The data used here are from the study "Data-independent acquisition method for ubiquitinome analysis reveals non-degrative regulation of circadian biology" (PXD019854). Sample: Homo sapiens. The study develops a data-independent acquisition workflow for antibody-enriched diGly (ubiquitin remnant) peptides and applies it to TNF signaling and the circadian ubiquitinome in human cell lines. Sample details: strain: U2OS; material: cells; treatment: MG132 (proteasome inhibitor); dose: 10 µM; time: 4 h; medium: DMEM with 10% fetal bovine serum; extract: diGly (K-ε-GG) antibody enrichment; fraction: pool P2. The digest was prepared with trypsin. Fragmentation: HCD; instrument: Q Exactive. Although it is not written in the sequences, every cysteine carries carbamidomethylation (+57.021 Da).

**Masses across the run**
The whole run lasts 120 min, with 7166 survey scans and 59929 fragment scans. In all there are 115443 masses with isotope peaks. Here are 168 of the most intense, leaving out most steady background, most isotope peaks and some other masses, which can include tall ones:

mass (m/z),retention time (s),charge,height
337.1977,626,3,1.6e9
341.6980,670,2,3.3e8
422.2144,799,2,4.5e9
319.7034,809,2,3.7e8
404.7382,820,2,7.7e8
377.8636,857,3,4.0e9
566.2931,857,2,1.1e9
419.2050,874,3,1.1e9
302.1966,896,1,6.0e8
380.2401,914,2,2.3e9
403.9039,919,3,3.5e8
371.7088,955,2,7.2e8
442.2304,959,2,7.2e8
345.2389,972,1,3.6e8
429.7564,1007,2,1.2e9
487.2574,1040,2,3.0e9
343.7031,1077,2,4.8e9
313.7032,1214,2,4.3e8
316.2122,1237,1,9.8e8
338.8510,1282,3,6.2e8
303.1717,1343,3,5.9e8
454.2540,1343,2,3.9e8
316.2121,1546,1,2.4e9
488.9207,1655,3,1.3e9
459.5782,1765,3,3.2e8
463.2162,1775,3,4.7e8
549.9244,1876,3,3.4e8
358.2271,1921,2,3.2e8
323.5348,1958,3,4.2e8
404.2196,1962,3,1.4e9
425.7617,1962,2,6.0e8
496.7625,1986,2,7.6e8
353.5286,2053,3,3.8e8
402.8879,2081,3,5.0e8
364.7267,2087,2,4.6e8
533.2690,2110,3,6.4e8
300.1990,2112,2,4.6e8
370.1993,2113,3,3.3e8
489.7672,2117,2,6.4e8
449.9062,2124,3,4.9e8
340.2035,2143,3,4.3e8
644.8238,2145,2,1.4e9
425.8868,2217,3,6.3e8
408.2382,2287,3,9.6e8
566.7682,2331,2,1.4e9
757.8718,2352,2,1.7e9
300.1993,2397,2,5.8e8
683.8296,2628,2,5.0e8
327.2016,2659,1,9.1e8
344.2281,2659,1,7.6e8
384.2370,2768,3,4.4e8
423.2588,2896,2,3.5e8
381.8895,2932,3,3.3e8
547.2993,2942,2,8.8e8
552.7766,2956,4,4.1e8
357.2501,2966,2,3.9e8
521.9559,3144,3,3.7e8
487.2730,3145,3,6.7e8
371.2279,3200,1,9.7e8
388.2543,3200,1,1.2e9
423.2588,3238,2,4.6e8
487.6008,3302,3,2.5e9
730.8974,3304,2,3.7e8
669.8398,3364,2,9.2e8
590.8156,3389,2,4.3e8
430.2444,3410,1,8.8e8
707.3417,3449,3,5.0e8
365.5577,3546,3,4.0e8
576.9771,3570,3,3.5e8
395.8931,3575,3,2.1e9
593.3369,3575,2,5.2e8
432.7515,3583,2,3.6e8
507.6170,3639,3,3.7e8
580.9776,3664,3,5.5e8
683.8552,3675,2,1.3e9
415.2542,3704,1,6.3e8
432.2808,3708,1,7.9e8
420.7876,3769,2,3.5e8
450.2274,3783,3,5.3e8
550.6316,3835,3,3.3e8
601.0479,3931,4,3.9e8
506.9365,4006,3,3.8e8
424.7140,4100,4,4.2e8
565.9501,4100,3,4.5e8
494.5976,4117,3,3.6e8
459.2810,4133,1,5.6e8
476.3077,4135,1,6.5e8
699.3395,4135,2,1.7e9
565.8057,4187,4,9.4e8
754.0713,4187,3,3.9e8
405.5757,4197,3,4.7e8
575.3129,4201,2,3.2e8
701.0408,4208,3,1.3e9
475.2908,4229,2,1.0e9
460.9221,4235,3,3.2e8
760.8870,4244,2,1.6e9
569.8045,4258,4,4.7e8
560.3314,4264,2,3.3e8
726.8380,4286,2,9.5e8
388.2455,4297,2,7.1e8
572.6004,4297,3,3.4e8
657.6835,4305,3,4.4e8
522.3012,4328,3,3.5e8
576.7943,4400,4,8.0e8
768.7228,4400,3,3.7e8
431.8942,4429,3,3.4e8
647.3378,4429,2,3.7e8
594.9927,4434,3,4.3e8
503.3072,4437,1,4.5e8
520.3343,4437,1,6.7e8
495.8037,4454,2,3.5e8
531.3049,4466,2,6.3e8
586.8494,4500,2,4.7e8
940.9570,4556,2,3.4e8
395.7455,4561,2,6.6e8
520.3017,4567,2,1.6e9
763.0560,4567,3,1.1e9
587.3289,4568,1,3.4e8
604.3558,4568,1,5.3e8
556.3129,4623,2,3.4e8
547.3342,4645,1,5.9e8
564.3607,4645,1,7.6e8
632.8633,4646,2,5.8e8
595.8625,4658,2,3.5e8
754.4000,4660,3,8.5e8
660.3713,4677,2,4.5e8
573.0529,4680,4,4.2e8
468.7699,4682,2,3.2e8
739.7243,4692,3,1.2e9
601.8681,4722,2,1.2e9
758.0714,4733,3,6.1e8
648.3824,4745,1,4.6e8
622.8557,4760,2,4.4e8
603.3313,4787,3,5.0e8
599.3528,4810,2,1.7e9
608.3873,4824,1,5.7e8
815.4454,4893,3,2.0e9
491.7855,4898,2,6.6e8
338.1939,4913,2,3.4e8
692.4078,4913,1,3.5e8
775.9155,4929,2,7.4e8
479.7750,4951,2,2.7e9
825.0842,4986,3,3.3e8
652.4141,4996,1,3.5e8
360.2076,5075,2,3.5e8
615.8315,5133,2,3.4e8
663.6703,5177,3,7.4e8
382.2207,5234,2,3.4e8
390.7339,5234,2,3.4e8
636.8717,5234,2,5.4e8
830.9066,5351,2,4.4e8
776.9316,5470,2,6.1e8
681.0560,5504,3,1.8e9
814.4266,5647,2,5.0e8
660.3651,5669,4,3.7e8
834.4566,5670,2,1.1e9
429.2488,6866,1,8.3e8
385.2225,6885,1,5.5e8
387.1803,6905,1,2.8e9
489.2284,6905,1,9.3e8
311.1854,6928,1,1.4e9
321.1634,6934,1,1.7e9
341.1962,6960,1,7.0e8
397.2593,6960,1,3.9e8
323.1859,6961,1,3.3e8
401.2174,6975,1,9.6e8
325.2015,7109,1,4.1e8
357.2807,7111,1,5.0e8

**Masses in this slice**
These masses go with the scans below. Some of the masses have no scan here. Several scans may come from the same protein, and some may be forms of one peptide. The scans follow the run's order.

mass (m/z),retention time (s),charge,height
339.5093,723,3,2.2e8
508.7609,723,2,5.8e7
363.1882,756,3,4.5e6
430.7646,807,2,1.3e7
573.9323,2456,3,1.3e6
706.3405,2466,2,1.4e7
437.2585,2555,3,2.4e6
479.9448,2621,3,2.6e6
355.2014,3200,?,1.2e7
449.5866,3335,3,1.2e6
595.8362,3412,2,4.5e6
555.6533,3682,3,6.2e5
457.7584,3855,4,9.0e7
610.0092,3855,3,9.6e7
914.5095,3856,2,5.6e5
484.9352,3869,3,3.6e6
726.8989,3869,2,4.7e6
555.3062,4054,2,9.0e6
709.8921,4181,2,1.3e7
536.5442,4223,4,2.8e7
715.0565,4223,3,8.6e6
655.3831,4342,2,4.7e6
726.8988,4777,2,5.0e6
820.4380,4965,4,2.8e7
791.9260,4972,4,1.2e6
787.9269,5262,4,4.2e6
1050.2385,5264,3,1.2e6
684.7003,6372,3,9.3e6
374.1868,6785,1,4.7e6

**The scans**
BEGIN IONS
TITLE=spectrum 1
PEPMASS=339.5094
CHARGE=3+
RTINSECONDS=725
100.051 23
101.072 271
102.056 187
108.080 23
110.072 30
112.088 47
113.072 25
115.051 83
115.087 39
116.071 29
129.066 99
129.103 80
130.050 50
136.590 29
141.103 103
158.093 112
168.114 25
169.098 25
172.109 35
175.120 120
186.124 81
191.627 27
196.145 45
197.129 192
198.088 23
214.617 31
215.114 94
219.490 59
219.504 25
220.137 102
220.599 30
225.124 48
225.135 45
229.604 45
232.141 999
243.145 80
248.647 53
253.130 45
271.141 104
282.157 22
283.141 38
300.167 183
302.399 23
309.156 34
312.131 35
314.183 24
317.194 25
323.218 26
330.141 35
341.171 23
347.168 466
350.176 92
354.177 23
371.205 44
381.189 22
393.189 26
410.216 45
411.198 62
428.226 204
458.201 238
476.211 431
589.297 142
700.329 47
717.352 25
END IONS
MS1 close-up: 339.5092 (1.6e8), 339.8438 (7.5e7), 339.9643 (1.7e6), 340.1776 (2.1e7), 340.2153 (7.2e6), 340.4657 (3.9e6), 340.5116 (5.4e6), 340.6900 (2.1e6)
Annotated peaks: Q immonium at 101.072, E immonium at 102.056, R-NH3 immonium at 112.088, y1-NH3 at 158.093, y1 at 175.120, b3++ at 214.617, y2-NH3 at 215.114, y4-H2O++ at 229.604, y2 at 232.141, b2-H2O at 282.157, b2-NH3 at 283.141, b2 at 300.167, y3-NH3 at 330.141, y3 at 347.168, y6-H2O++ at 350.176, K[+114.0429]Q internal at 371.205, b3-H2O at 410.216, b3-NH3 at 411.198, b3 at 428.226, y4-H2O at 458.201, y4 at 476.211, y5 at 589.297, y6-NH3 at 700.329, y6 at 717.352
Peptide matches:
1. GK[+114.0429]QLEDGR [99%]
From: Polyubiquitin-C (UBC, P0CG48) (or a close relative)

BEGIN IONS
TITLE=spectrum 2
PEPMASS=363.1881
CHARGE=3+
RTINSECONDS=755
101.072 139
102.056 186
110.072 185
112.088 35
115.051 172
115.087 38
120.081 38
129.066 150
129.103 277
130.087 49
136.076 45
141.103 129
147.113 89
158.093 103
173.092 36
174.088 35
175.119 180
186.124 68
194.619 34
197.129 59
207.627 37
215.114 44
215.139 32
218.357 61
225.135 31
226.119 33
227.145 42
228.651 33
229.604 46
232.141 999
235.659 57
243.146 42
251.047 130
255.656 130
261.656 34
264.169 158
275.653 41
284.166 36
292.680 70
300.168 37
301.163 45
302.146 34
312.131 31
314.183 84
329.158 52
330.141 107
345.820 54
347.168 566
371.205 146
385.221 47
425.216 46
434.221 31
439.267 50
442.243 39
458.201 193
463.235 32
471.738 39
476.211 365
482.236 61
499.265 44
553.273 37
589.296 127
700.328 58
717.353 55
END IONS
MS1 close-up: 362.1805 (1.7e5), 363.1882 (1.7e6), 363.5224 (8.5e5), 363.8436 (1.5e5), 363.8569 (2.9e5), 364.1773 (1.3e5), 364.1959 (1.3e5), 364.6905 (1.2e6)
Relative to scan 1, the neutral mass is about 71.04 Da heavier. Recurring here: scan 1's y1, y2, y3, y4, y5 and y6. Shifted by that mass: scan 1's b2 to 371.205 (b3 here), b3 to 499.265 (b4 here).
Annotated peaks: a2 at 101.072, E immonium at 102.056, R-NH3 immonium at 112.088, b2 at 129.066, y1-NH3 at 158.093, y3++ at 174.088, y1 at 175.119, y2-NH3 at 215.114, y4-H2O++ at 229.604, y2 at 232.141, GK[+114.0429] internal at 300.168, y3-H2O at 329.158, y3-NH3 at 330.141, y3 at 347.168, b3 at 371.205, y4-H2O at 458.201, y7-NH3++ at 471.738, y4 at 476.211, b4-NH3 at 482.236, b4 at 499.265, y5 at 589.296, y6-NH3 at 700.328, y6 at 717.353
Peptide matches:
1. AGK[+114.0429]QLEDGR [99%]
From: Polyubiquitin-C (UBC, P0CG48) (or a close relative)

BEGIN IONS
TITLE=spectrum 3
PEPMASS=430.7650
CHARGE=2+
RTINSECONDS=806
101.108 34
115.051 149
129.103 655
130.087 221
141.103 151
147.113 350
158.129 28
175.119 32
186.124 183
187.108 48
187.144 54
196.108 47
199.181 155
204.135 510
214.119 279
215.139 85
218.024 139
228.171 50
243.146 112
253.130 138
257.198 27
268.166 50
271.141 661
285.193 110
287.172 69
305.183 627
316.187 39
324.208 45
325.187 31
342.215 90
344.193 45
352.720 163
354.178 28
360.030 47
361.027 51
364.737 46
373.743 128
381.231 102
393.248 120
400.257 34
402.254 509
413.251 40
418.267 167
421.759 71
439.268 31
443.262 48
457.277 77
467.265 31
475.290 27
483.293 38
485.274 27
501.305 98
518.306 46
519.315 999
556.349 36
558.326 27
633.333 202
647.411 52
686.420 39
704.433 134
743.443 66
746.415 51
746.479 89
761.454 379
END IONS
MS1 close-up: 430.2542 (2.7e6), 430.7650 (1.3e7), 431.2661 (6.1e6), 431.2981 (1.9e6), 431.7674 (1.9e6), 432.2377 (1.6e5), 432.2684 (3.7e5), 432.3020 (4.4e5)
Annotated peaks: K immonium at 101.108, y1-H2O at 129.103, y1-NH3 at 130.087, y1 at 147.113, y2-H2O at 186.124, y2-NH3 at 187.108, TL-CO internal at 187.144, y2 at 204.135, TL internal at 215.139, y3-H2O at 287.172, y3 at 305.183, TLT internal at 316.187, b2-NH3 at 325.187, b2 at 342.215, K[+114.0429]T internal at 344.193, y6++ at 381.231, y4-H2O at 400.257, y4 at 418.267, parent-H2O++ at 421.759, K[+114.0429]TL-H2O internal at 439.268, b3 at 443.262, K[+114.0429]TL internal at 457.277, y5-H2O at 501.305, y5 at 519.315, b4 at 556.349, K[+114.0429]TLT internal at 558.326, y6-H2O at 743.443, y6 at 761.454
Peptide matches:
1. VK[+114.0429]TLTGK [99%]
From: Polyubiquitin-C (UBC, P0CG48) (or a close relative)

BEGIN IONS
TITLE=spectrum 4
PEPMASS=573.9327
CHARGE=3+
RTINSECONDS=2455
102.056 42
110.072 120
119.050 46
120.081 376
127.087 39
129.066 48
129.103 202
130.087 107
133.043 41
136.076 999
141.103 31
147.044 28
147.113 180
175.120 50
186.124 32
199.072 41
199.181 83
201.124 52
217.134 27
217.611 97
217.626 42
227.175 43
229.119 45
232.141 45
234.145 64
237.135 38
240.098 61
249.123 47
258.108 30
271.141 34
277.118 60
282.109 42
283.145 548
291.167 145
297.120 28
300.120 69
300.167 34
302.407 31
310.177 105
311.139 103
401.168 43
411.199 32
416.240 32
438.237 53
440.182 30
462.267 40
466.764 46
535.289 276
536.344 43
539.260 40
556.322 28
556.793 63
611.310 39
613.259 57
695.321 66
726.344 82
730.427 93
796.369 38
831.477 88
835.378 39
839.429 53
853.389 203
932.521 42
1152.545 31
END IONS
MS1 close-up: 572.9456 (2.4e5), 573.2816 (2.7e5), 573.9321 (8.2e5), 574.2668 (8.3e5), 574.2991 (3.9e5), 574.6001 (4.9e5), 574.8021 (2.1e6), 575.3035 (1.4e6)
Annotated peaks: E immonium at 102.056, F immonium at 120.081, y1-H2O at 129.103, y1-NH3 at 130.087, C(cam) immonium at 133.043, Y immonium at 136.076, y1 at 147.113, y2 at 234.145, EQ-H2O internal at 240.098, FE-CO internal at 249.123, EQ internal at 258.108, FE internal at 277.118, a2 at 283.145, y3 at 291.167, GK[+114.0429] internal at 300.167, b2 at 311.139, y4 at 438.237, b3 at 440.182, y5 at 535.289, y9-H2O++ at 539.260, y6 at 695.321, y7 at 796.369, y8-H2O at 835.378, y8 at 853.389, y10 at 1152.545
Peptide matches:
1. YFEQGK[+114.0429]GTCPFGSK [99%]
From: E3 ubiquitin-protein ligase makorin-2 (MKRN2, Q9H000)

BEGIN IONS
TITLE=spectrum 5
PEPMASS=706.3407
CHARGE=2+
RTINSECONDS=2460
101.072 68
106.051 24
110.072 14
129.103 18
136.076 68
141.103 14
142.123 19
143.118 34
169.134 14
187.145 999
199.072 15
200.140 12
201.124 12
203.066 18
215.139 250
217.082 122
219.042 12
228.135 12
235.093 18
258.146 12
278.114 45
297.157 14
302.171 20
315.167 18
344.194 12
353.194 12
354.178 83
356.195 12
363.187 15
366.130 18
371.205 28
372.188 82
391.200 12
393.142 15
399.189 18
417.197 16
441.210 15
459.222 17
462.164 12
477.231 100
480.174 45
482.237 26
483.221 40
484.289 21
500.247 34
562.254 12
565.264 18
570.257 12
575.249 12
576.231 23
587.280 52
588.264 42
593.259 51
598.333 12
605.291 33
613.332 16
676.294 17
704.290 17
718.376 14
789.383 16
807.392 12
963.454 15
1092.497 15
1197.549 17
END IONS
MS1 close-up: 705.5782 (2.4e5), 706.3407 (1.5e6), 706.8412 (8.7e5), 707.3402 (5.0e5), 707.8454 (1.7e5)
Annotated peaks: Q immonium at 101.072, y1 at 106.051, Y immonium at 136.076, a2 at 187.145, NI-CO internal at 200.140, LS internal at 201.124, SD internal at 203.066, b2 at 215.139, y2-H2O at 217.082, NI internal at 228.135, y2 at 235.093, YN internal at 278.114, b3 at 302.171, K[+114.0429]E-CO internal at 344.194, K[+114.0429]E-H2O internal at 354.178, NIQ internal at 356.195, SDY internal at 366.130, QK[+114.0429] internal at 371.205, K[+114.0429]E internal at 372.188, YNI internal at 391.200, DYN internal at 393.142, b4-H2O at 399.189, b4 at 417.197, y3-H2O at 459.222, y3 at 477.231, SDYN internal at 480.174, QK[+114.0429]E-H2O internal at 482.237, IQK[+114.0429] internal at 484.289, QK[+114.0429]E internal at 500.247, b5-H2O at 562.254, y4-H2O at 587.280, y4-NH3 at 588.264, NIQK[+114.0429] internal at 598.333, y4 at 605.291, IQK[+114.0429]E internal at 613.332, b6-H2O at 676.294, y5 at 718.376, b7-H2O at 789.383, b7 at 807.392, y8-H2O at 1092.497, y9 at 1197.549
Peptide matches:
1. TLSDYNIQK[+114.0429]ES [99%]
From: Polyubiquitin-C (UBC, P0CG48) (or a close relative)

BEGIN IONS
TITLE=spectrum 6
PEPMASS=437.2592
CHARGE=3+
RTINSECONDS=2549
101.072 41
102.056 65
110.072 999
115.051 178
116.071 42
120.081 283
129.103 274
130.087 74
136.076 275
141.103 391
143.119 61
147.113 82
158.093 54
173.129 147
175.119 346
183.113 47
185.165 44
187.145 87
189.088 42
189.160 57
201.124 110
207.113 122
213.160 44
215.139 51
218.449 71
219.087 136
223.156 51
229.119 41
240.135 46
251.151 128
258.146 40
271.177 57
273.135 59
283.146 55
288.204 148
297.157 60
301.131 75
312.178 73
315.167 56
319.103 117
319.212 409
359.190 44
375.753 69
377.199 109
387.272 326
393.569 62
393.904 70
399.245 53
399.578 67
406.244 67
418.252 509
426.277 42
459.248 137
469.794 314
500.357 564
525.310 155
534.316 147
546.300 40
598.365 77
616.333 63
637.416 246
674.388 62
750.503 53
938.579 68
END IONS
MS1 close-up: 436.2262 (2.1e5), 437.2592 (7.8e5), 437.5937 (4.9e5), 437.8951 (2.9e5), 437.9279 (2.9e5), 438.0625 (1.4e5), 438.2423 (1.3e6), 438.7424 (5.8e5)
Annotated peaks: E immonium at 102.056, H immonium at 110.072, y1-NH3 at 158.093, y1 at 175.119, LV-CO internal at 185.165, TL-CO internal at 187.145, ST internal at 189.088, LV internal at 213.160, TL internal at 215.139, LH-CO internal at 223.156, LH internal at 251.151, y2-NH3 at 271.177, y2 at 288.204, y5++ at 319.212, y6++ at 375.753, y3 at 387.272, y7++ at 426.277, y8++ at 469.794, y4 at 500.357, y9-H2O++ at 525.310, y9++ at 534.316, y5 at 637.416, y6 at 750.503, y8 at 938.579
Peptide matches:
1. K[+114.0429]ESTLHLVLR [99%]
From: Polyubiquitin-C (UBC, P0CG48) (or a close relative)

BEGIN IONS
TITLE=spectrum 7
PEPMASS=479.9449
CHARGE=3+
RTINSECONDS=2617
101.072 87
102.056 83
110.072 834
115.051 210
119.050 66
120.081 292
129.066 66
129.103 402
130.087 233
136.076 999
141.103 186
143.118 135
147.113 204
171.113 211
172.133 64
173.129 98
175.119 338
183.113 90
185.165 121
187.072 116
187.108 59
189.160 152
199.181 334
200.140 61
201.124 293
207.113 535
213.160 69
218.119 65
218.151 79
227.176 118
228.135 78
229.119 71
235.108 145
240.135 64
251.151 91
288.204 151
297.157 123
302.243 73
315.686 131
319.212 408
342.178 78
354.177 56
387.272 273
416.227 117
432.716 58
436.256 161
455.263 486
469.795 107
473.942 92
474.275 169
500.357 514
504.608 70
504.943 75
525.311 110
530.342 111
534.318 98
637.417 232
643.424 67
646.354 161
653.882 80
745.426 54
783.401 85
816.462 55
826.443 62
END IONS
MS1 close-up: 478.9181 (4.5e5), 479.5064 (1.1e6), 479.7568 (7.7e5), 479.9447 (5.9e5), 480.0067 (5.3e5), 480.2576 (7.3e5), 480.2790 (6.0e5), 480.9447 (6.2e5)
Compared with scan 6, this peptide measures about 128.06 Da heavier. Shared peaks include that scan's y1, y2, y3, y4, y5, y5++, y8++ and y9++.
Annotated peaks: a1 at 101.072, E immonium at 102.056, H immonium at 110.072, y1 at 175.119, y2 at 288.204, y5++ at 319.212, b2-NH3 at 354.177, y3 at 387.272, y8++ at 469.795, parent-H2O+++ at 473.942, parent-NH3+++ at 474.275, y4 at 500.357, y9-H2O++ at 525.311, y9++ at 534.318, y5 at 637.417, b6-H2O at 783.401
Peptide matches:
1. QK[+114.0429]ESTLHLVLR [99%]
From: Polyubiquitin-C (UBC, P0CG48) (or a close relative)

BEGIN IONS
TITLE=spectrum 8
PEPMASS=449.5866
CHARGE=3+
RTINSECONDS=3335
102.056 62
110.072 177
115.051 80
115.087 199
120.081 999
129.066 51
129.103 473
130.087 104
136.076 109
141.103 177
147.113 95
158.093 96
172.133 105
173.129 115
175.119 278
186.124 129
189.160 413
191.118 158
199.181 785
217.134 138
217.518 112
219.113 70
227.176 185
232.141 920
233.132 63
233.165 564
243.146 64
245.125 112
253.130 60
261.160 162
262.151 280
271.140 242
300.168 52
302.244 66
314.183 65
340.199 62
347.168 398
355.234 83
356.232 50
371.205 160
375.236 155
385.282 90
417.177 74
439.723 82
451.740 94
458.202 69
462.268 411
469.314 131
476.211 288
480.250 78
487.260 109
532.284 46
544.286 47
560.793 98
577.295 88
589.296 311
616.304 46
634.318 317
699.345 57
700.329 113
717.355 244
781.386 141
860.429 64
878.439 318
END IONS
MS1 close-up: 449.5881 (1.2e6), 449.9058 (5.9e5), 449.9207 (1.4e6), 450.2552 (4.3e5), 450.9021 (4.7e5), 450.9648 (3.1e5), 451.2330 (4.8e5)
Against scan 2, this peptide measures about 259.20 Da heavier. Shared peaks include scan 2's y1, y2, y3, y4, y5 and y6.
Annotated peaks: E immonium at 102.056, F immonium at 120.081, AG internal at 129.066, y1-NH3 at 158.093, y1 at 175.119, GK internal at 186.124, FA-CO internal at 191.118, a2 at 199.181, FA internal at 219.113, b2 at 227.176, y2 at 232.141, IF-CO internal at 233.165, IF internal at 261.160, GKQ internal at 314.183, y3 at 347.168, b3-H2O at 356.232, y8++ at 451.740, y4-H2O at 458.202, y4 at 476.211, y9++ at 487.260, y10++ at 560.793, y5 at 589.296, y6-H2O at 699.345, y6-NH3 at 700.329, y6 at 717.355
Peptide matches:
1. LIFAGKQLEDGR [99%]
From: Polyubiquitin-C (UBC, P0CG48) (or a close relative)

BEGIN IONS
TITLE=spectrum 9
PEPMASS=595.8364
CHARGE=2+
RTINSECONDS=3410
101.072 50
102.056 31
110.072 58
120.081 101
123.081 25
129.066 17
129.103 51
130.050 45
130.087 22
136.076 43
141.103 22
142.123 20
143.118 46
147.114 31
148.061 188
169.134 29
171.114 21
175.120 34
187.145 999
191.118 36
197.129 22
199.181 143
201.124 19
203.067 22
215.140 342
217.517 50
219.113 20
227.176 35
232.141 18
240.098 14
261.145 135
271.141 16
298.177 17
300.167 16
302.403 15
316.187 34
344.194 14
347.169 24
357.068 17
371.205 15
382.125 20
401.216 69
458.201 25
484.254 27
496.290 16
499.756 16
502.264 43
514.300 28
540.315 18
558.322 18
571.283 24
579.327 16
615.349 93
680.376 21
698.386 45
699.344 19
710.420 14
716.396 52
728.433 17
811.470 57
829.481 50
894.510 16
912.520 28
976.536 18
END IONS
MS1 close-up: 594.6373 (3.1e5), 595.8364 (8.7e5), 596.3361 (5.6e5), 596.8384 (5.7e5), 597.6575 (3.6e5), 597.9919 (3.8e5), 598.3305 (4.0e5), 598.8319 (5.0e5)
Annotated peaks: E immonium at 102.056, y1-H2O at 130.050, y1 at 148.061, a2 at 187.145, b2-H2O at 197.129, b2 at 215.140, y2 at 261.145, b3-H2O at 298.177, GK[+114.0429] internal at 300.167, b3 at 316.187, K[+114.0429]T internal at 344.194, TGK[+114.0429] internal at 401.216, TGK[+114.0429]T internal at 502.264, LTGK[+114.0429] internal at 514.300, K[+114.0429]TIT internal at 558.322, b5 at 615.349, b6-H2O at 698.386, b6 at 716.396, b7-H2O at 811.470, b7 at 829.481, b8-H2O at 912.520, y8 at 976.536
Peptide matches:
1. TLTGK[+114.0429]TITLE [99%]
From: Polyubiquitin-C (UBC, P0CG48) (or a close relative)

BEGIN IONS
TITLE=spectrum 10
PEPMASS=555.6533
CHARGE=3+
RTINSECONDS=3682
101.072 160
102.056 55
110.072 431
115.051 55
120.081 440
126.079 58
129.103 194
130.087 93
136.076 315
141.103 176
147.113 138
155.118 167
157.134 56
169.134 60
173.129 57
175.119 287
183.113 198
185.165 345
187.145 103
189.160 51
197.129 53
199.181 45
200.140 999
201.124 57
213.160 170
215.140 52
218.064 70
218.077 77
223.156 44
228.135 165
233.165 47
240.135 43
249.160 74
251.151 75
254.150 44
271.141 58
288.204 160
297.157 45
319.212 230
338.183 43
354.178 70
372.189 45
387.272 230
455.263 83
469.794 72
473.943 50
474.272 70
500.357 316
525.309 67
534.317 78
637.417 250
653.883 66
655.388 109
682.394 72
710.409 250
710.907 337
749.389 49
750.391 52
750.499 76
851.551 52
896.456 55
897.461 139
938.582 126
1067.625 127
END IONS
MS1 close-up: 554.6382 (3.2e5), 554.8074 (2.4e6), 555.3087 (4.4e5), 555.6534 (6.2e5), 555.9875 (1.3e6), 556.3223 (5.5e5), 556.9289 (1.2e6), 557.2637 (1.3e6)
Relative to scan 7, this peptide measures about 227.13 Da heavier. Shared peaks include that scan's y1, y2, y3, y4, y5, y5++, y8++ and y9++.
Annotated peaks: Q immonium at 101.072, E immonium at 102.056, H immonium at 110.072, y1 at 175.119, LV-CO internal at 185.165, TL-CO internal at 187.145, TL-H2O internal at 197.129, a2 at 200.140, LV internal at 213.160, TL internal at 215.140, LH-CO internal at 223.156, b2 at 228.135, LH internal at 251.151, y2 at 288.204, y5++ at 319.212, b3-H2O at 338.183, K[+114.0429]E-H2O internal at 354.178, K[+114.0429]E internal at 372.189, y3 at 387.272, y8++ at 469.794, y4 at 500.357, y9-H2O++ at 525.309, y9++ at 534.317, y5 at 637.417, y10++ at 655.388, y11-H2O++ at 710.409, y11-NH3++ at 710.907, y6 at 750.499, y7 at 851.551, y8 at 938.582, y9 at 1067.625
Peptide matches:
1. NIQK[+114.0429]ESTLHLVLR [99%]
From: Polyubiquitin-C (UBC, P0CG48) (or a close relative)

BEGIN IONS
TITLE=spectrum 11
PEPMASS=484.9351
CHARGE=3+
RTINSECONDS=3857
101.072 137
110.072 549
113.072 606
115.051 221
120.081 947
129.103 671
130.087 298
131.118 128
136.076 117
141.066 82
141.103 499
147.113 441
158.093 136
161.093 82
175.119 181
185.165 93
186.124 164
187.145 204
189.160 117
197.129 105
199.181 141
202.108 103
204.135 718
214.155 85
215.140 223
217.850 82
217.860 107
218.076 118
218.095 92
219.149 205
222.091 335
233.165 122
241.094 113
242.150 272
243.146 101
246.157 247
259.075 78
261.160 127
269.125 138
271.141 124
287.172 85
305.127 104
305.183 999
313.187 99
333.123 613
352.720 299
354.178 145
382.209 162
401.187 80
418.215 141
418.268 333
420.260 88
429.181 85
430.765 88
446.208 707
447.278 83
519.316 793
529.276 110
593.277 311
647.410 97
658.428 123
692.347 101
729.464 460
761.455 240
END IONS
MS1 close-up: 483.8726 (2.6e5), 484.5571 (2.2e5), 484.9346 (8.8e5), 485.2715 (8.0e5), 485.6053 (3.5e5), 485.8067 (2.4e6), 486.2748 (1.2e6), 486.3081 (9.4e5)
Against scan 3, this peptide measures about 592.27 Da heavier. The peaks in common include scan 3's y1, y2, y3, y4, y5 and y6.
Annotated peaks: Q immonium at 101.072, F immonium at 120.081, y1-H2O at 129.103, y1-NH3 at 130.087, b2-CH4SO at 141.066, y1 at 147.113, y2-H2O at 186.124, TL-CO internal at 187.145, TL-H2O internal at 197.129, y2 at 204.135, QI-CO internal at 214.155, TL internal at 215.140, IF-CO internal at 233.165, QI internal at 242.150, IF internal at 261.160, b3-CH4SO at 269.125, y3-H2O at 287.172, a3 at 305.127, y3 at 305.183, b3 at 333.123, b4-CH4SO at 382.209, a4 at 418.215, y4 at 418.268, b4-NH3 at 429.181, y7++ at 430.765, b4 at 446.208, y5 at 519.316, b5-CH4SO at 529.276, b5 at 593.277, b6 at 692.347, y6 at 761.455
Peptide matches:
1. GM[+15.9949]QIFVK[+114.0429]TLTGK [99%]
From: Polyubiquitin-C (UBC, P0CG48) (or a close relative)

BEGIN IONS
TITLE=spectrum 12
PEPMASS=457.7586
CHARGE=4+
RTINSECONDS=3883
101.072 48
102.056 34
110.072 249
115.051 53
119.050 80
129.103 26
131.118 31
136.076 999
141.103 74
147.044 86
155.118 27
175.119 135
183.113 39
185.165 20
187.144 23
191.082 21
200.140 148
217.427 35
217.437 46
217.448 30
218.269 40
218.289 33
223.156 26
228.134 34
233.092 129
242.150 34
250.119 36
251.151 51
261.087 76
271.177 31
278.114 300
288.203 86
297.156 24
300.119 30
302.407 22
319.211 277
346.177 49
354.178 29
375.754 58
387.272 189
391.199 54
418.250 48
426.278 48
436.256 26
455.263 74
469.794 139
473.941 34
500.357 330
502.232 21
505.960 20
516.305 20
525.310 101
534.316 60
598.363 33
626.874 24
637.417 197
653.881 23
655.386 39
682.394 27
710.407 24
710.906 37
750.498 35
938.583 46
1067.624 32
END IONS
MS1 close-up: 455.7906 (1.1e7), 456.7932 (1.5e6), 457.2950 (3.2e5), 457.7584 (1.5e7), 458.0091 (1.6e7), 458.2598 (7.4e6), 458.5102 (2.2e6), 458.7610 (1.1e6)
Compared with scan 10, the neutral mass is about 163.07 Da heavier. Recurring here: scan 10's y5, y5++, y6, y8, y8++, y9, y9++ and y10++. Shifted by that mass: scan 10's b2 to 391.199 (b3 here).
Annotated peaks: Q immonium at 101.072, E immonium at 102.056, H immonium at 110.072, Y immonium at 136.076, y1 at 175.119, NI-CO internal at 200.140, LH-CO internal at 223.156, NI internal at 228.134, IQ internal at 242.150, a2 at 250.119, LH internal at 251.151, b2-NH3 at 261.087, y2-NH3 at 271.177, b2 at 278.114, y2 at 288.203, y5++ at 319.211, y6++ at 375.754, y3 at 387.272, b3 at 391.199, y7++ at 426.278, y8++ at 469.794, y4 at 500.357, b4-NH3 at 502.232, y9-H2O++ at 525.310, y9++ at 534.316, y5 at 637.417, y10++ at 655.386, y11-H2O++ at 710.407, y11-NH3++ at 710.906, y6 at 750.498, y8 at 938.583, y9 at 1067.624
Peptide matches:
1. YNIQK[+114.0429]ESTLHLVLR [99%]
From: Polyubiquitin-C (UBC, P0CG48) (or a close relative)

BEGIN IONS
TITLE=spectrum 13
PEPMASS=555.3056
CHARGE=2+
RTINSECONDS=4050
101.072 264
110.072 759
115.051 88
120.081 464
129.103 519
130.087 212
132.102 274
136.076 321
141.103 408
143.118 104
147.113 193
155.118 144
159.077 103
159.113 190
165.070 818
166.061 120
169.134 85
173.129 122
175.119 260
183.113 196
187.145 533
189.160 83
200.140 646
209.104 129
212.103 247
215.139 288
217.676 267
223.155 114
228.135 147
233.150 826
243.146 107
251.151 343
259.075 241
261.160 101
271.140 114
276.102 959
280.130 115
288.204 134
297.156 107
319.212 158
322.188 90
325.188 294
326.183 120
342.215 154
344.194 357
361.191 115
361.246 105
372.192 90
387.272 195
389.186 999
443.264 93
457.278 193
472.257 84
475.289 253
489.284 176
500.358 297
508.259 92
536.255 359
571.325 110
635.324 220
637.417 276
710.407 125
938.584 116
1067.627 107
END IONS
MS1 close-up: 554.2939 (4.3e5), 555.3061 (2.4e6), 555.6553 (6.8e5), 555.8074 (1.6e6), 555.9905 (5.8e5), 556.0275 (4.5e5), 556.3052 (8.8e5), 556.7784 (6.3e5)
Annotated peaks: Q immonium at 101.072, F immonium at 120.081, y1 at 132.102, b2-CH4SO at 212.103, y2-H2O at 215.139, y2 at 233.150, b2-NH3 at 259.075, b2 at 276.102, b3-CH4SO at 325.188, a3 at 361.191, b3 at 389.186, VK[+114.0429]T internal at 443.264, y3-H2O at 457.278, b4-CH4SO at 472.257, y3 at 475.289, FVK[+114.0429] internal at 489.284, a4 at 508.259, b4 at 536.255, b5-CH4SO at 571.325, b5 at 635.324
Peptide matches:
1. M[+15.9949]QIFVK[+114.0429]TL [99%]
From: Polyubiquitin-C (UBC, P0CG48) (or a close relative)

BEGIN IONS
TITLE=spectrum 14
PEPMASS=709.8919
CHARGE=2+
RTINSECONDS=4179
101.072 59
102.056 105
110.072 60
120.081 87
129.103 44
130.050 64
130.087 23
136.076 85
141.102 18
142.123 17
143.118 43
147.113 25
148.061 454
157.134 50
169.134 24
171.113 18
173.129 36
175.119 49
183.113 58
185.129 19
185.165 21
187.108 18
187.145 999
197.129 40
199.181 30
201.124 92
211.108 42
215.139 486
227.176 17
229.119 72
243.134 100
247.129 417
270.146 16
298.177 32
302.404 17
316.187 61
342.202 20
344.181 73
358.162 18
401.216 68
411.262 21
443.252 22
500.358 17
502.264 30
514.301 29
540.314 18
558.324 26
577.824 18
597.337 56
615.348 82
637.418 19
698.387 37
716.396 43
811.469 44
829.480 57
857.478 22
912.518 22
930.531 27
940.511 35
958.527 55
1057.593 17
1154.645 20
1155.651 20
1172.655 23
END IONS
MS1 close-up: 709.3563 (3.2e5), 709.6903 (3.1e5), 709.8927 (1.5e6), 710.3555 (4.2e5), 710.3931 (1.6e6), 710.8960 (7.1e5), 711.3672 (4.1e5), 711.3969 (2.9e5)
Relative to scan 9, this peptide measures about 228.11 Da heavier. Shared peaks include scan 9's b2, b3, b5, b6, b7 and y1.
Annotated peaks: E immonium at 102.056, y1-H2O at 130.050, y1 at 148.061, a2 at 187.145, b2-H2O at 197.129, b2 at 215.139, y2-H2O at 229.119, LE internal at 243.134, y2 at 247.129, b3-H2O at 298.177, b3 at 316.187, LEV internal at 342.202, TLE internal at 344.181, y3-H2O at 358.162, TGK[+114.0429] internal at 401.216, TLEV internal at 443.252, TGK[+114.0429]T internal at 502.264, LTGK[+114.0429] internal at 514.301, K[+114.0429]TIT internal at 558.324, b10-H2O++ at 577.824, b5-H2O at 597.337, b5 at 615.348, b6-H2O at 698.387, b6 at 716.396, b7-H2O at 811.469, b7 at 829.480, b8-H2O at 912.518, b8 at 930.531, b10-H2O at 1154.645, b10-H2O iso1 at 1155.651, b10 at 1172.655
Peptide matches:
1. TLTGK[+114.0429]TITLEVE [99%]
From: Polyubiquitin-C (UBC, P0CG48) (or a close relative)

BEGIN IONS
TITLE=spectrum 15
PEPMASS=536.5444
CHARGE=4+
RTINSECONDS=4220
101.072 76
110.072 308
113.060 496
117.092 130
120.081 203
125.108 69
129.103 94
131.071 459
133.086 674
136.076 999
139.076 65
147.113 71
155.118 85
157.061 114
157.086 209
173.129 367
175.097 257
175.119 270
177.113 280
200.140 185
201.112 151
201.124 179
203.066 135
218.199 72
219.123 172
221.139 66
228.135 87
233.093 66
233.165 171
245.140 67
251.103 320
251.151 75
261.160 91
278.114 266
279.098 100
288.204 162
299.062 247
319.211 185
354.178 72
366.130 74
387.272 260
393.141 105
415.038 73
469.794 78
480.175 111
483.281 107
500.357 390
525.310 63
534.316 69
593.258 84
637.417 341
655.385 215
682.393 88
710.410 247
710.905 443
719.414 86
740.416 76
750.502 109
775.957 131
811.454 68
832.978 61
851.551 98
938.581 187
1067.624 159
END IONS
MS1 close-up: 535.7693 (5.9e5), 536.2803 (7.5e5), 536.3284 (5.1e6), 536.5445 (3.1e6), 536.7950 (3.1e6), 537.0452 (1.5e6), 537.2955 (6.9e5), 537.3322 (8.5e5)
Relative to scan 12, this peptide measures about 315.14 Da heavier. The peaks in common include that scan's y5, y5++, y6, y8, y8++, y9, y9++ and y10++. Shifted by that mass: that scan's b2 to 593.258 (b5 here).
Annotated peaks: Q immonium at 101.072, H immonium at 110.072, Y immonium at 136.076, a2 at 173.129, y1 at 175.119, NI-CO internal at 200.140, b2 at 201.124, SD internal at 203.066, NI internal at 228.135, DY-CO internal at 251.103, LH internal at 251.151, YN internal at 278.114, DY internal at 279.098, y2 at 288.204, y5++ at 319.211, SDY internal at 366.130, y3 at 387.272, DYN internal at 393.141, y8++ at 469.794, SDYN internal at 480.175, y4 at 500.357, y9-H2O++ at 525.310, y9++ at 534.316, b5 at 593.258, y5 at 637.417, y10++ at 655.385, y11-H2O++ at 710.410, y11-NH3++ at 710.905, y11++ at 719.414, y6 at 750.502, y12++ at 775.957, y13++ at 832.978, y7 at 851.551, y8 at 938.581, y9 at 1067.624
Peptide matches:
1. LSDYNIQK[+114.0429]ESTLHLVLR [99%]
From: Polyubiquitin-C (UBC, P0CG48) (or a close relative)

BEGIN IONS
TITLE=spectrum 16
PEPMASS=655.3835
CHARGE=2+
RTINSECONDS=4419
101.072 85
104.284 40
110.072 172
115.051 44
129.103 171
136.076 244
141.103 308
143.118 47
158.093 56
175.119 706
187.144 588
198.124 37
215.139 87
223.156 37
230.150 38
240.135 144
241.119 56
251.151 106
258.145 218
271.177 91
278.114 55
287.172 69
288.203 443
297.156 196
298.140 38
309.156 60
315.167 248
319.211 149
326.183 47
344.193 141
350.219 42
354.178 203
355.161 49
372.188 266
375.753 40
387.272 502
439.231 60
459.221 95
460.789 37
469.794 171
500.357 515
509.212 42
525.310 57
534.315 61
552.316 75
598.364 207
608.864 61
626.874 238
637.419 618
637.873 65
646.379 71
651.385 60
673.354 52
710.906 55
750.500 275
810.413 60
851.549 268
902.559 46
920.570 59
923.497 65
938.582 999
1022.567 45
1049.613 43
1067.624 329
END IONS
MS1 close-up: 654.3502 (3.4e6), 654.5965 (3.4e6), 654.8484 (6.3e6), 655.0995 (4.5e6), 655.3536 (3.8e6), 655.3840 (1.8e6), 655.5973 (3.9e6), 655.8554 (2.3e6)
The same neutral mass as scan 6, in a different charge state, but 31 min later. The peaks in common include scan 6's y4, y5, y5++, y6, y6++, y8, y8++ and y9++.
Annotated peaks: H immonium at 110.072, y1-NH3 at 158.093, y1 at 175.119, TL-CO internal at 187.144, TL internal at 215.139, LH-CO internal at 223.156, LH internal at 251.151, y2-NH3 at 271.177, y2 at 288.203, y5++ at 319.211, a2 at 344.193, HLV internal at 350.219, b2-H2O at 354.178, b2-NH3 at 355.161, b2 at 372.188, y6++ at 375.753, y3 at 387.272, STLH internal at 439.231, b3 at 459.221, y8-H2O++ at 460.789, y8++ at 469.794, y4 at 500.357, y9-H2O++ at 525.310, y9++ at 534.315, y5 at 637.419, parent-H2O++ at 646.379, b5 at 673.354, y6 at 750.500, b6 at 810.413, y7 at 851.549, y8-H2O at 920.570, b7 at 923.497, y8 at 938.582, b8 at 1022.567, y9-H2O at 1049.613, y9 at 1067.624
Peptide matches:
1. K[+114.0429]ESTLHLVLR [99%]
From: Polyubiquitin-C (UBC, P0CG48) (or a close relative)

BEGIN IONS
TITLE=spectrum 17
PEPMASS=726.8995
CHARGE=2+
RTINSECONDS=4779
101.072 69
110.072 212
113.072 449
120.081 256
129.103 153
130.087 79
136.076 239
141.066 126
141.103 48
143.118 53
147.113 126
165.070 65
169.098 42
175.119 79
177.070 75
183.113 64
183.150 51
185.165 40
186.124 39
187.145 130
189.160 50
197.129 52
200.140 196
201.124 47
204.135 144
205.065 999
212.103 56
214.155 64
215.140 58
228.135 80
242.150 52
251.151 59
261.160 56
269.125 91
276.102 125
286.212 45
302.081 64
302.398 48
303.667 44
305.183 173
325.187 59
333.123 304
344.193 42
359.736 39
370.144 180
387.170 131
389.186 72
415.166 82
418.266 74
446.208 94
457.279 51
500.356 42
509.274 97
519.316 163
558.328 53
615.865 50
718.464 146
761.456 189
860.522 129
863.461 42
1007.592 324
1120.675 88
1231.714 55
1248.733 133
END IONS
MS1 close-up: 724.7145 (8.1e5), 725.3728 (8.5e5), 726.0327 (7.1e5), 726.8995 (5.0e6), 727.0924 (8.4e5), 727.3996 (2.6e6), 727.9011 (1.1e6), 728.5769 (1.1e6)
The same neutral mass as scan 11, at another charge, but 15 min later. Shared peaks include that scan's b3, b4, y1, y2, y3, y4, y5 and y6.
Annotated peaks: Q immonium at 101.072, F immonium at 120.081, y1-H2O at 129.103, y1-NH3 at 130.087, b2-CH4SO at 141.066, y1 at 147.113, a2 at 177.070, y2-H2O at 186.124, TL-CO internal at 187.145, TL-H2O internal at 197.129, y2 at 204.135, b2 at 205.065, QI-CO internal at 214.155, TL internal at 215.140, QI internal at 242.150, IF internal at 261.160, b3-CH4SO at 269.125, M[+15.9949]Q internal at 276.102, y3 at 305.183, b3 at 333.123, K[+114.0429]T internal at 344.193, M[+15.9949]QI internal at 389.186, y4 at 418.266, b4 at 446.208, K[+114.0429]TL internal at 457.279, y5 at 519.316, K[+114.0429]TLT internal at 558.328, y10-H2O++ at 615.865, y6 at 761.456, y7 at 860.522, y8 at 1007.592, y9 at 1120.675, y10-NH3 at 1231.714, y10 at 1248.733
Peptide matches:
1. GM[+15.9949]QIFVK[+114.0429]TLTGK [99%]
From: Polyubiquitin-C (UBC, P0CG48) (or a close relative)

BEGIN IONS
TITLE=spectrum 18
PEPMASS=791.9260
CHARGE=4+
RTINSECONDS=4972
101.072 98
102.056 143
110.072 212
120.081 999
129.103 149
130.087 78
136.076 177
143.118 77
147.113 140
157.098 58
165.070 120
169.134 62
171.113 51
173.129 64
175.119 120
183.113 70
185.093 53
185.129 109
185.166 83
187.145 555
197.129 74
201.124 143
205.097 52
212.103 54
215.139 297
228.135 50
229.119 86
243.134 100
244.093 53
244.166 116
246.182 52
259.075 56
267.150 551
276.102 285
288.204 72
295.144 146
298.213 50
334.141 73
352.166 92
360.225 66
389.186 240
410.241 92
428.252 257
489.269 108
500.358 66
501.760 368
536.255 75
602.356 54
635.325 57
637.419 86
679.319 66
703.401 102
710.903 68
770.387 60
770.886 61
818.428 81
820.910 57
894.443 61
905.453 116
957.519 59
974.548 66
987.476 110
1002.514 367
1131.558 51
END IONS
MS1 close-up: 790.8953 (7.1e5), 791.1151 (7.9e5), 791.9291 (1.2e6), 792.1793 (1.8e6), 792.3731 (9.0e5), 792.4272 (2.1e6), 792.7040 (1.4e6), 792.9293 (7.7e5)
Relative to scan 13, the neutral mass is about 2055.08 Da heavier. The peaks in common include that scan's b2, b3, b4 and b5.
Annotated peaks: Q immonium at 101.072, E immonium at 102.056, F immonium at 120.081, y1-H2O at 129.103, y1-NH3 at 130.087, y1 at 147.113, b2-CH4SO at 212.103, y2 at 246.182, b2-NH3 at 259.075, b2 at 276.102, y3 at 360.225, b3 at 389.186, y4 at 489.269, y9++ at 501.760, b4 at 536.255, y5 at 602.356, b5 at 635.325, y6 at 703.401, y7 at 818.428, y8 at 905.453, y9 at 1002.514, y10 at 1131.558
Peptide matches:
1. M[+15.9949]QIFVKTLTGK[+114.0429]TITLEVEPSDTIENVK [50%]
2. M[+15.9949]QIFVK[+114.0429]TLTGKTITLEVEPSDTIENVK [45%]
These differ only in where the modification sits.
From: Polyubiquitin-C (UBC, P0CG48) (or a close relative)

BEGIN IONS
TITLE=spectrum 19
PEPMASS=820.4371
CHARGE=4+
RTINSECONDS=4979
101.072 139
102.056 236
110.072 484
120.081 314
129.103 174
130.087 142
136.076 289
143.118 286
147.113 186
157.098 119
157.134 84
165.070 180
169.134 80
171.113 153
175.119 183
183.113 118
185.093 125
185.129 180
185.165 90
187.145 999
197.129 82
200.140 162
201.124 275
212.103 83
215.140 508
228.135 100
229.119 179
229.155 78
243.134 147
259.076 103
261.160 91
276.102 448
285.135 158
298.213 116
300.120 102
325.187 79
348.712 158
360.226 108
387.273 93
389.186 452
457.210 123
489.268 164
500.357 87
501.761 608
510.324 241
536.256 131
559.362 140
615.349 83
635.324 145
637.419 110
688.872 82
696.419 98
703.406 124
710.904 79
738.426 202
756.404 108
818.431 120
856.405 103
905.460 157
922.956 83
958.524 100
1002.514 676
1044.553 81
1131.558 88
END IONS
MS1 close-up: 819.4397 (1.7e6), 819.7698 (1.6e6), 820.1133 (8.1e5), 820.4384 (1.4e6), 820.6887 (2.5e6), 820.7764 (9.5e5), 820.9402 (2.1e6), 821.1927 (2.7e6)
Annotated peaks: Q immonium at 101.072, E immonium at 102.056, F immonium at 120.081, y1-H2O at 129.103, y1-NH3 at 130.087, y1 at 147.113, y2-NH3 at 229.155, PSD internal at 300.120, y3 at 360.226, M[+15.9949]QI internal at 389.186, y4 at 489.268, y9++ at 501.761, M[+15.9949]QIF internal at 536.256, y6 at 703.406, y7 at 818.431, y8 at 905.460, y17++ at 958.524, y9 at 1002.514, y10 at 1131.558
Peptide matches:
1. GGM[+15.9949]QIFVK[+114.0429]TLTGKTITLEVEPSDTIENVK [70%]
2. GGM[+15.9949]QIFVKTLTGK[+114.0429]TITLEVEPSDTIENVK [20%]
These differ only in where the modification sits.
From: Polyubiquitin-C (UBC, P0CG48) (or a close relative)

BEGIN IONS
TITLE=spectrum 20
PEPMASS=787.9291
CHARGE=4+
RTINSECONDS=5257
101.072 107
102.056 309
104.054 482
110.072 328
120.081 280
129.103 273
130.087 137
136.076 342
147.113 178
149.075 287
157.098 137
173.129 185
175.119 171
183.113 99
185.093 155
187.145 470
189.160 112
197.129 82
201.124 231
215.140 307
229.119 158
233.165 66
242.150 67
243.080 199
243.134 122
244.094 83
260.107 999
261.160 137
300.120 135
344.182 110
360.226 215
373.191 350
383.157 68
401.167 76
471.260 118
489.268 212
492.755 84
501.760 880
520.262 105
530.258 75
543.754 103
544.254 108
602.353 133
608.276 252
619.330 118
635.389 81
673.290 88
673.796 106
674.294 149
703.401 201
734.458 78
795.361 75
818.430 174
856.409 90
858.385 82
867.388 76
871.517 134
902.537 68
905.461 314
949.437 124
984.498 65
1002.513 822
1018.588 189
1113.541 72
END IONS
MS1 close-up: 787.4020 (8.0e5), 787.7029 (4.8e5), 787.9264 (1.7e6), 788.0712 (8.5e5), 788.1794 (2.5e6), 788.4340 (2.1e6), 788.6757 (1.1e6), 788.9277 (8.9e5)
Annotated peaks: Q immonium at 101.072, E immonium at 102.056, M immonium at 104.054, F immonium at 120.081, y1-H2O at 129.103, y1-NH3 at 130.087, y1 at 147.113, PS-CO internal at 157.098, PS internal at 185.093, TL-CO internal at 187.145, TL-H2O internal at 197.129, TL internal at 215.140, EV internal at 229.119, IF-CO internal at 233.165, QI internal at 242.150, b2-NH3 at 243.080, LE internal at 243.134, EN internal at 244.094, b2 at 260.107, IF internal at 261.160, PSD internal at 300.120, TLE internal at 344.182, y3 at 360.226, b3 at 373.191, PSDT internal at 401.167, y4-H2O at 471.260, y4 at 489.268, y9-H2O++ at 492.755, y9++ at 501.760, b4 at 520.262, y5 at 602.353, b5 at 619.330, y6 at 703.401, y7 at 818.430, y8 at 905.461, y9-H2O at 984.498, y9 at 1002.513, y10-H2O at 1113.541
Peptide matches:
1. MQIFVK[+114.0429]TLTGKTITLEVEPSDTIENVK [55%]
2. MQIFVKTLTGK[+114.0429]TITLEVEPSDTIENVK [35%]
These differ only in where the modification sits.
From: Polyubiquitin-C (UBC, P0CG48) (or a close relative)
Likely also present: TVENIFHVSFIIR [z=2] - y1 at 175.119, b2 at 201.124, y5 at 635.389, y6 at 734.458, y7 at 871.517, y8 at 1018.588

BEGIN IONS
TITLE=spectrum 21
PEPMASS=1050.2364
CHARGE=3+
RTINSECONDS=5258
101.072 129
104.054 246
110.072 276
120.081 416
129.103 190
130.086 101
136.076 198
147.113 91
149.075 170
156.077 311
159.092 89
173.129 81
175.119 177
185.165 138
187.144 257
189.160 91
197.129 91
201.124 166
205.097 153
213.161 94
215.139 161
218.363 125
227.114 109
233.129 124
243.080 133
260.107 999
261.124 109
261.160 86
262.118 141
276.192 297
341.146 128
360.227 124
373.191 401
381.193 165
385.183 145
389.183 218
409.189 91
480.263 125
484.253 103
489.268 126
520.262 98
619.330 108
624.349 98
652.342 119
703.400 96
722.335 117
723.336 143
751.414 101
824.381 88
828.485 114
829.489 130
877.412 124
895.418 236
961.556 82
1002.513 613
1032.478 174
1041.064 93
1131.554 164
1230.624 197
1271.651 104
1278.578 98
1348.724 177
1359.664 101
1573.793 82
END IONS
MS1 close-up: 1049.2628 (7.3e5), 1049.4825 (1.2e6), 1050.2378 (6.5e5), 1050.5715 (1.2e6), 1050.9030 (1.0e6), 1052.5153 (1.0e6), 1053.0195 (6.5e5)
Annotated peaks: Q immonium at 101.072, M immonium at 104.054, F immonium at 120.081, y1-H2O at 129.103, y1-NH3 at 130.086, y1 at 147.113, b2-NH3 at 243.080, b2 at 260.107, y3 at 360.227, b3 at 373.191, y4 at 489.268, b4 at 520.262, b5 at 619.330, y6 at 703.400, b8 at 961.556, y9 at 1002.513, y10 at 1131.554, y11 at 1230.624, y12 at 1359.664, y14 at 1573.793
Peptide matches:
1. MQIFVKTLTGK[+114.0429]TITLEVEPSDTIENVK [95%]
2. MQIFVK[+114.0429]TLTGKTITLEVEPSDTIENVK [5%]
These differ only in where the modification sits.
From: Polyubiquitin-C (UBC, P0CG48) (or a close relative)

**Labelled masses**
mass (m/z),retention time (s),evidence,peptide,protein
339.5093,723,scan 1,GK[+114.0429]QLEDGR,UBC (or a close relative)
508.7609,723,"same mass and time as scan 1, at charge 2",GK[+114.0429]QLEDGR,UBC (or a close relative)
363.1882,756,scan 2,AGK[+114.0429]QLEDGR,UBC (or a close relative)
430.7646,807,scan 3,VK[+114.0429]TLTGK,UBC (or a close relative)
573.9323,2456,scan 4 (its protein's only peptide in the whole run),YFEQGK[+114.0429]GTCPFGSK,MKRN2 (rests on one peptide)
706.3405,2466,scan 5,TLSDYNIQK[+114.0429]ES,UBC (or a close relative)
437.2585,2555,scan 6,K[+114.0429]ESTLHLVLR,UBC (or a close relative)
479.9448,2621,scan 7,QK[+114.0429]ESTLHLVLR,UBC (or a close relative)
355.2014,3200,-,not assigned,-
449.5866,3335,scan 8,LIFAGKQLEDGR,UBC (or a close relative)
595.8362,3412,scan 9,TLTGK[+114.0429]TITLE,UBC (or a close relative)
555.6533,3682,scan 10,NIQK[+114.0429]ESTLHLVLR,UBC (or a close relative)
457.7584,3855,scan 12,YNIQK[+114.0429]ESTLHLVLR,UBC (or a close relative)
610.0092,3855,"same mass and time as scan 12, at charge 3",YNIQK[+114.0429]ESTLHLVLR,UBC (or a close relative)
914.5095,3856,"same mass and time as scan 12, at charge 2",YNIQK[+114.0429]ESTLHLVLR,UBC (or a close relative)
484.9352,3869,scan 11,GM[+15.9949]QIFVK[+114.0429]TLTGK,UBC (or a close relative)
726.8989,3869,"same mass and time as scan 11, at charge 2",GM[+15.9949]QIFVK[+114.0429]TLTGK,UBC (or a close relative)
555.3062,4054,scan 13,M[+15.9949]QIFVK[+114.0429]TL,UBC (or a close relative)
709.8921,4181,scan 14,TLTGK[+114.0429]TITLEVE,UBC (or a close relative)
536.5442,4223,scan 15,LSDYNIQK[+114.0429]ESTLHLVLR,UBC (or a close relative)
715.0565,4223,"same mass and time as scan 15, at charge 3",LSDYNIQK[+114.0429]ESTLHLVLR,UBC (or a close relative)
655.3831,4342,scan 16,K[+114.0429]ESTLHLVLR,UBC (or a close relative)
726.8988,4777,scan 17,GM[+15.9949]QIFVK[+114.0429]TLTGK,UBC (or a close relative)
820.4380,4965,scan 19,GGM[+15.9949]QIFVK[+114.0429]TLTGKTITLEVEPSDTIENVK (site uncertain),UBC (or a close relative)
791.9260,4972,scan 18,M[+15.9949]QIFVKTLTGK[+114.0429]TITLEVEPSDTIENVK (site uncertain),UBC (or a close relative)
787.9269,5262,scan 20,MQIFVK[+114.0429]TLTGKTITLEVEPSDTIENVK (site uncertain),UBC (or a close relative)
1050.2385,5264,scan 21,MQIFVKTLTGK[+114.0429]TITLEVEPSDTIENVK (site uncertain),UBC (or a close relative)
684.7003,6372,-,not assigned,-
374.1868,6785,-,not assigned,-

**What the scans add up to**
- Scans 1, 2, 3, 5, 6, 7, 8, 9, 10, 11, 12, 13, 14, 15, 16, 17, 18, 19, 20 and 21: 16 peptides of Polyubiquitin-C (UBC, P0CG48). These scans cover residues 1-27, 43-72 and 75-103 of its 685 residues. Each could also come from a close relative.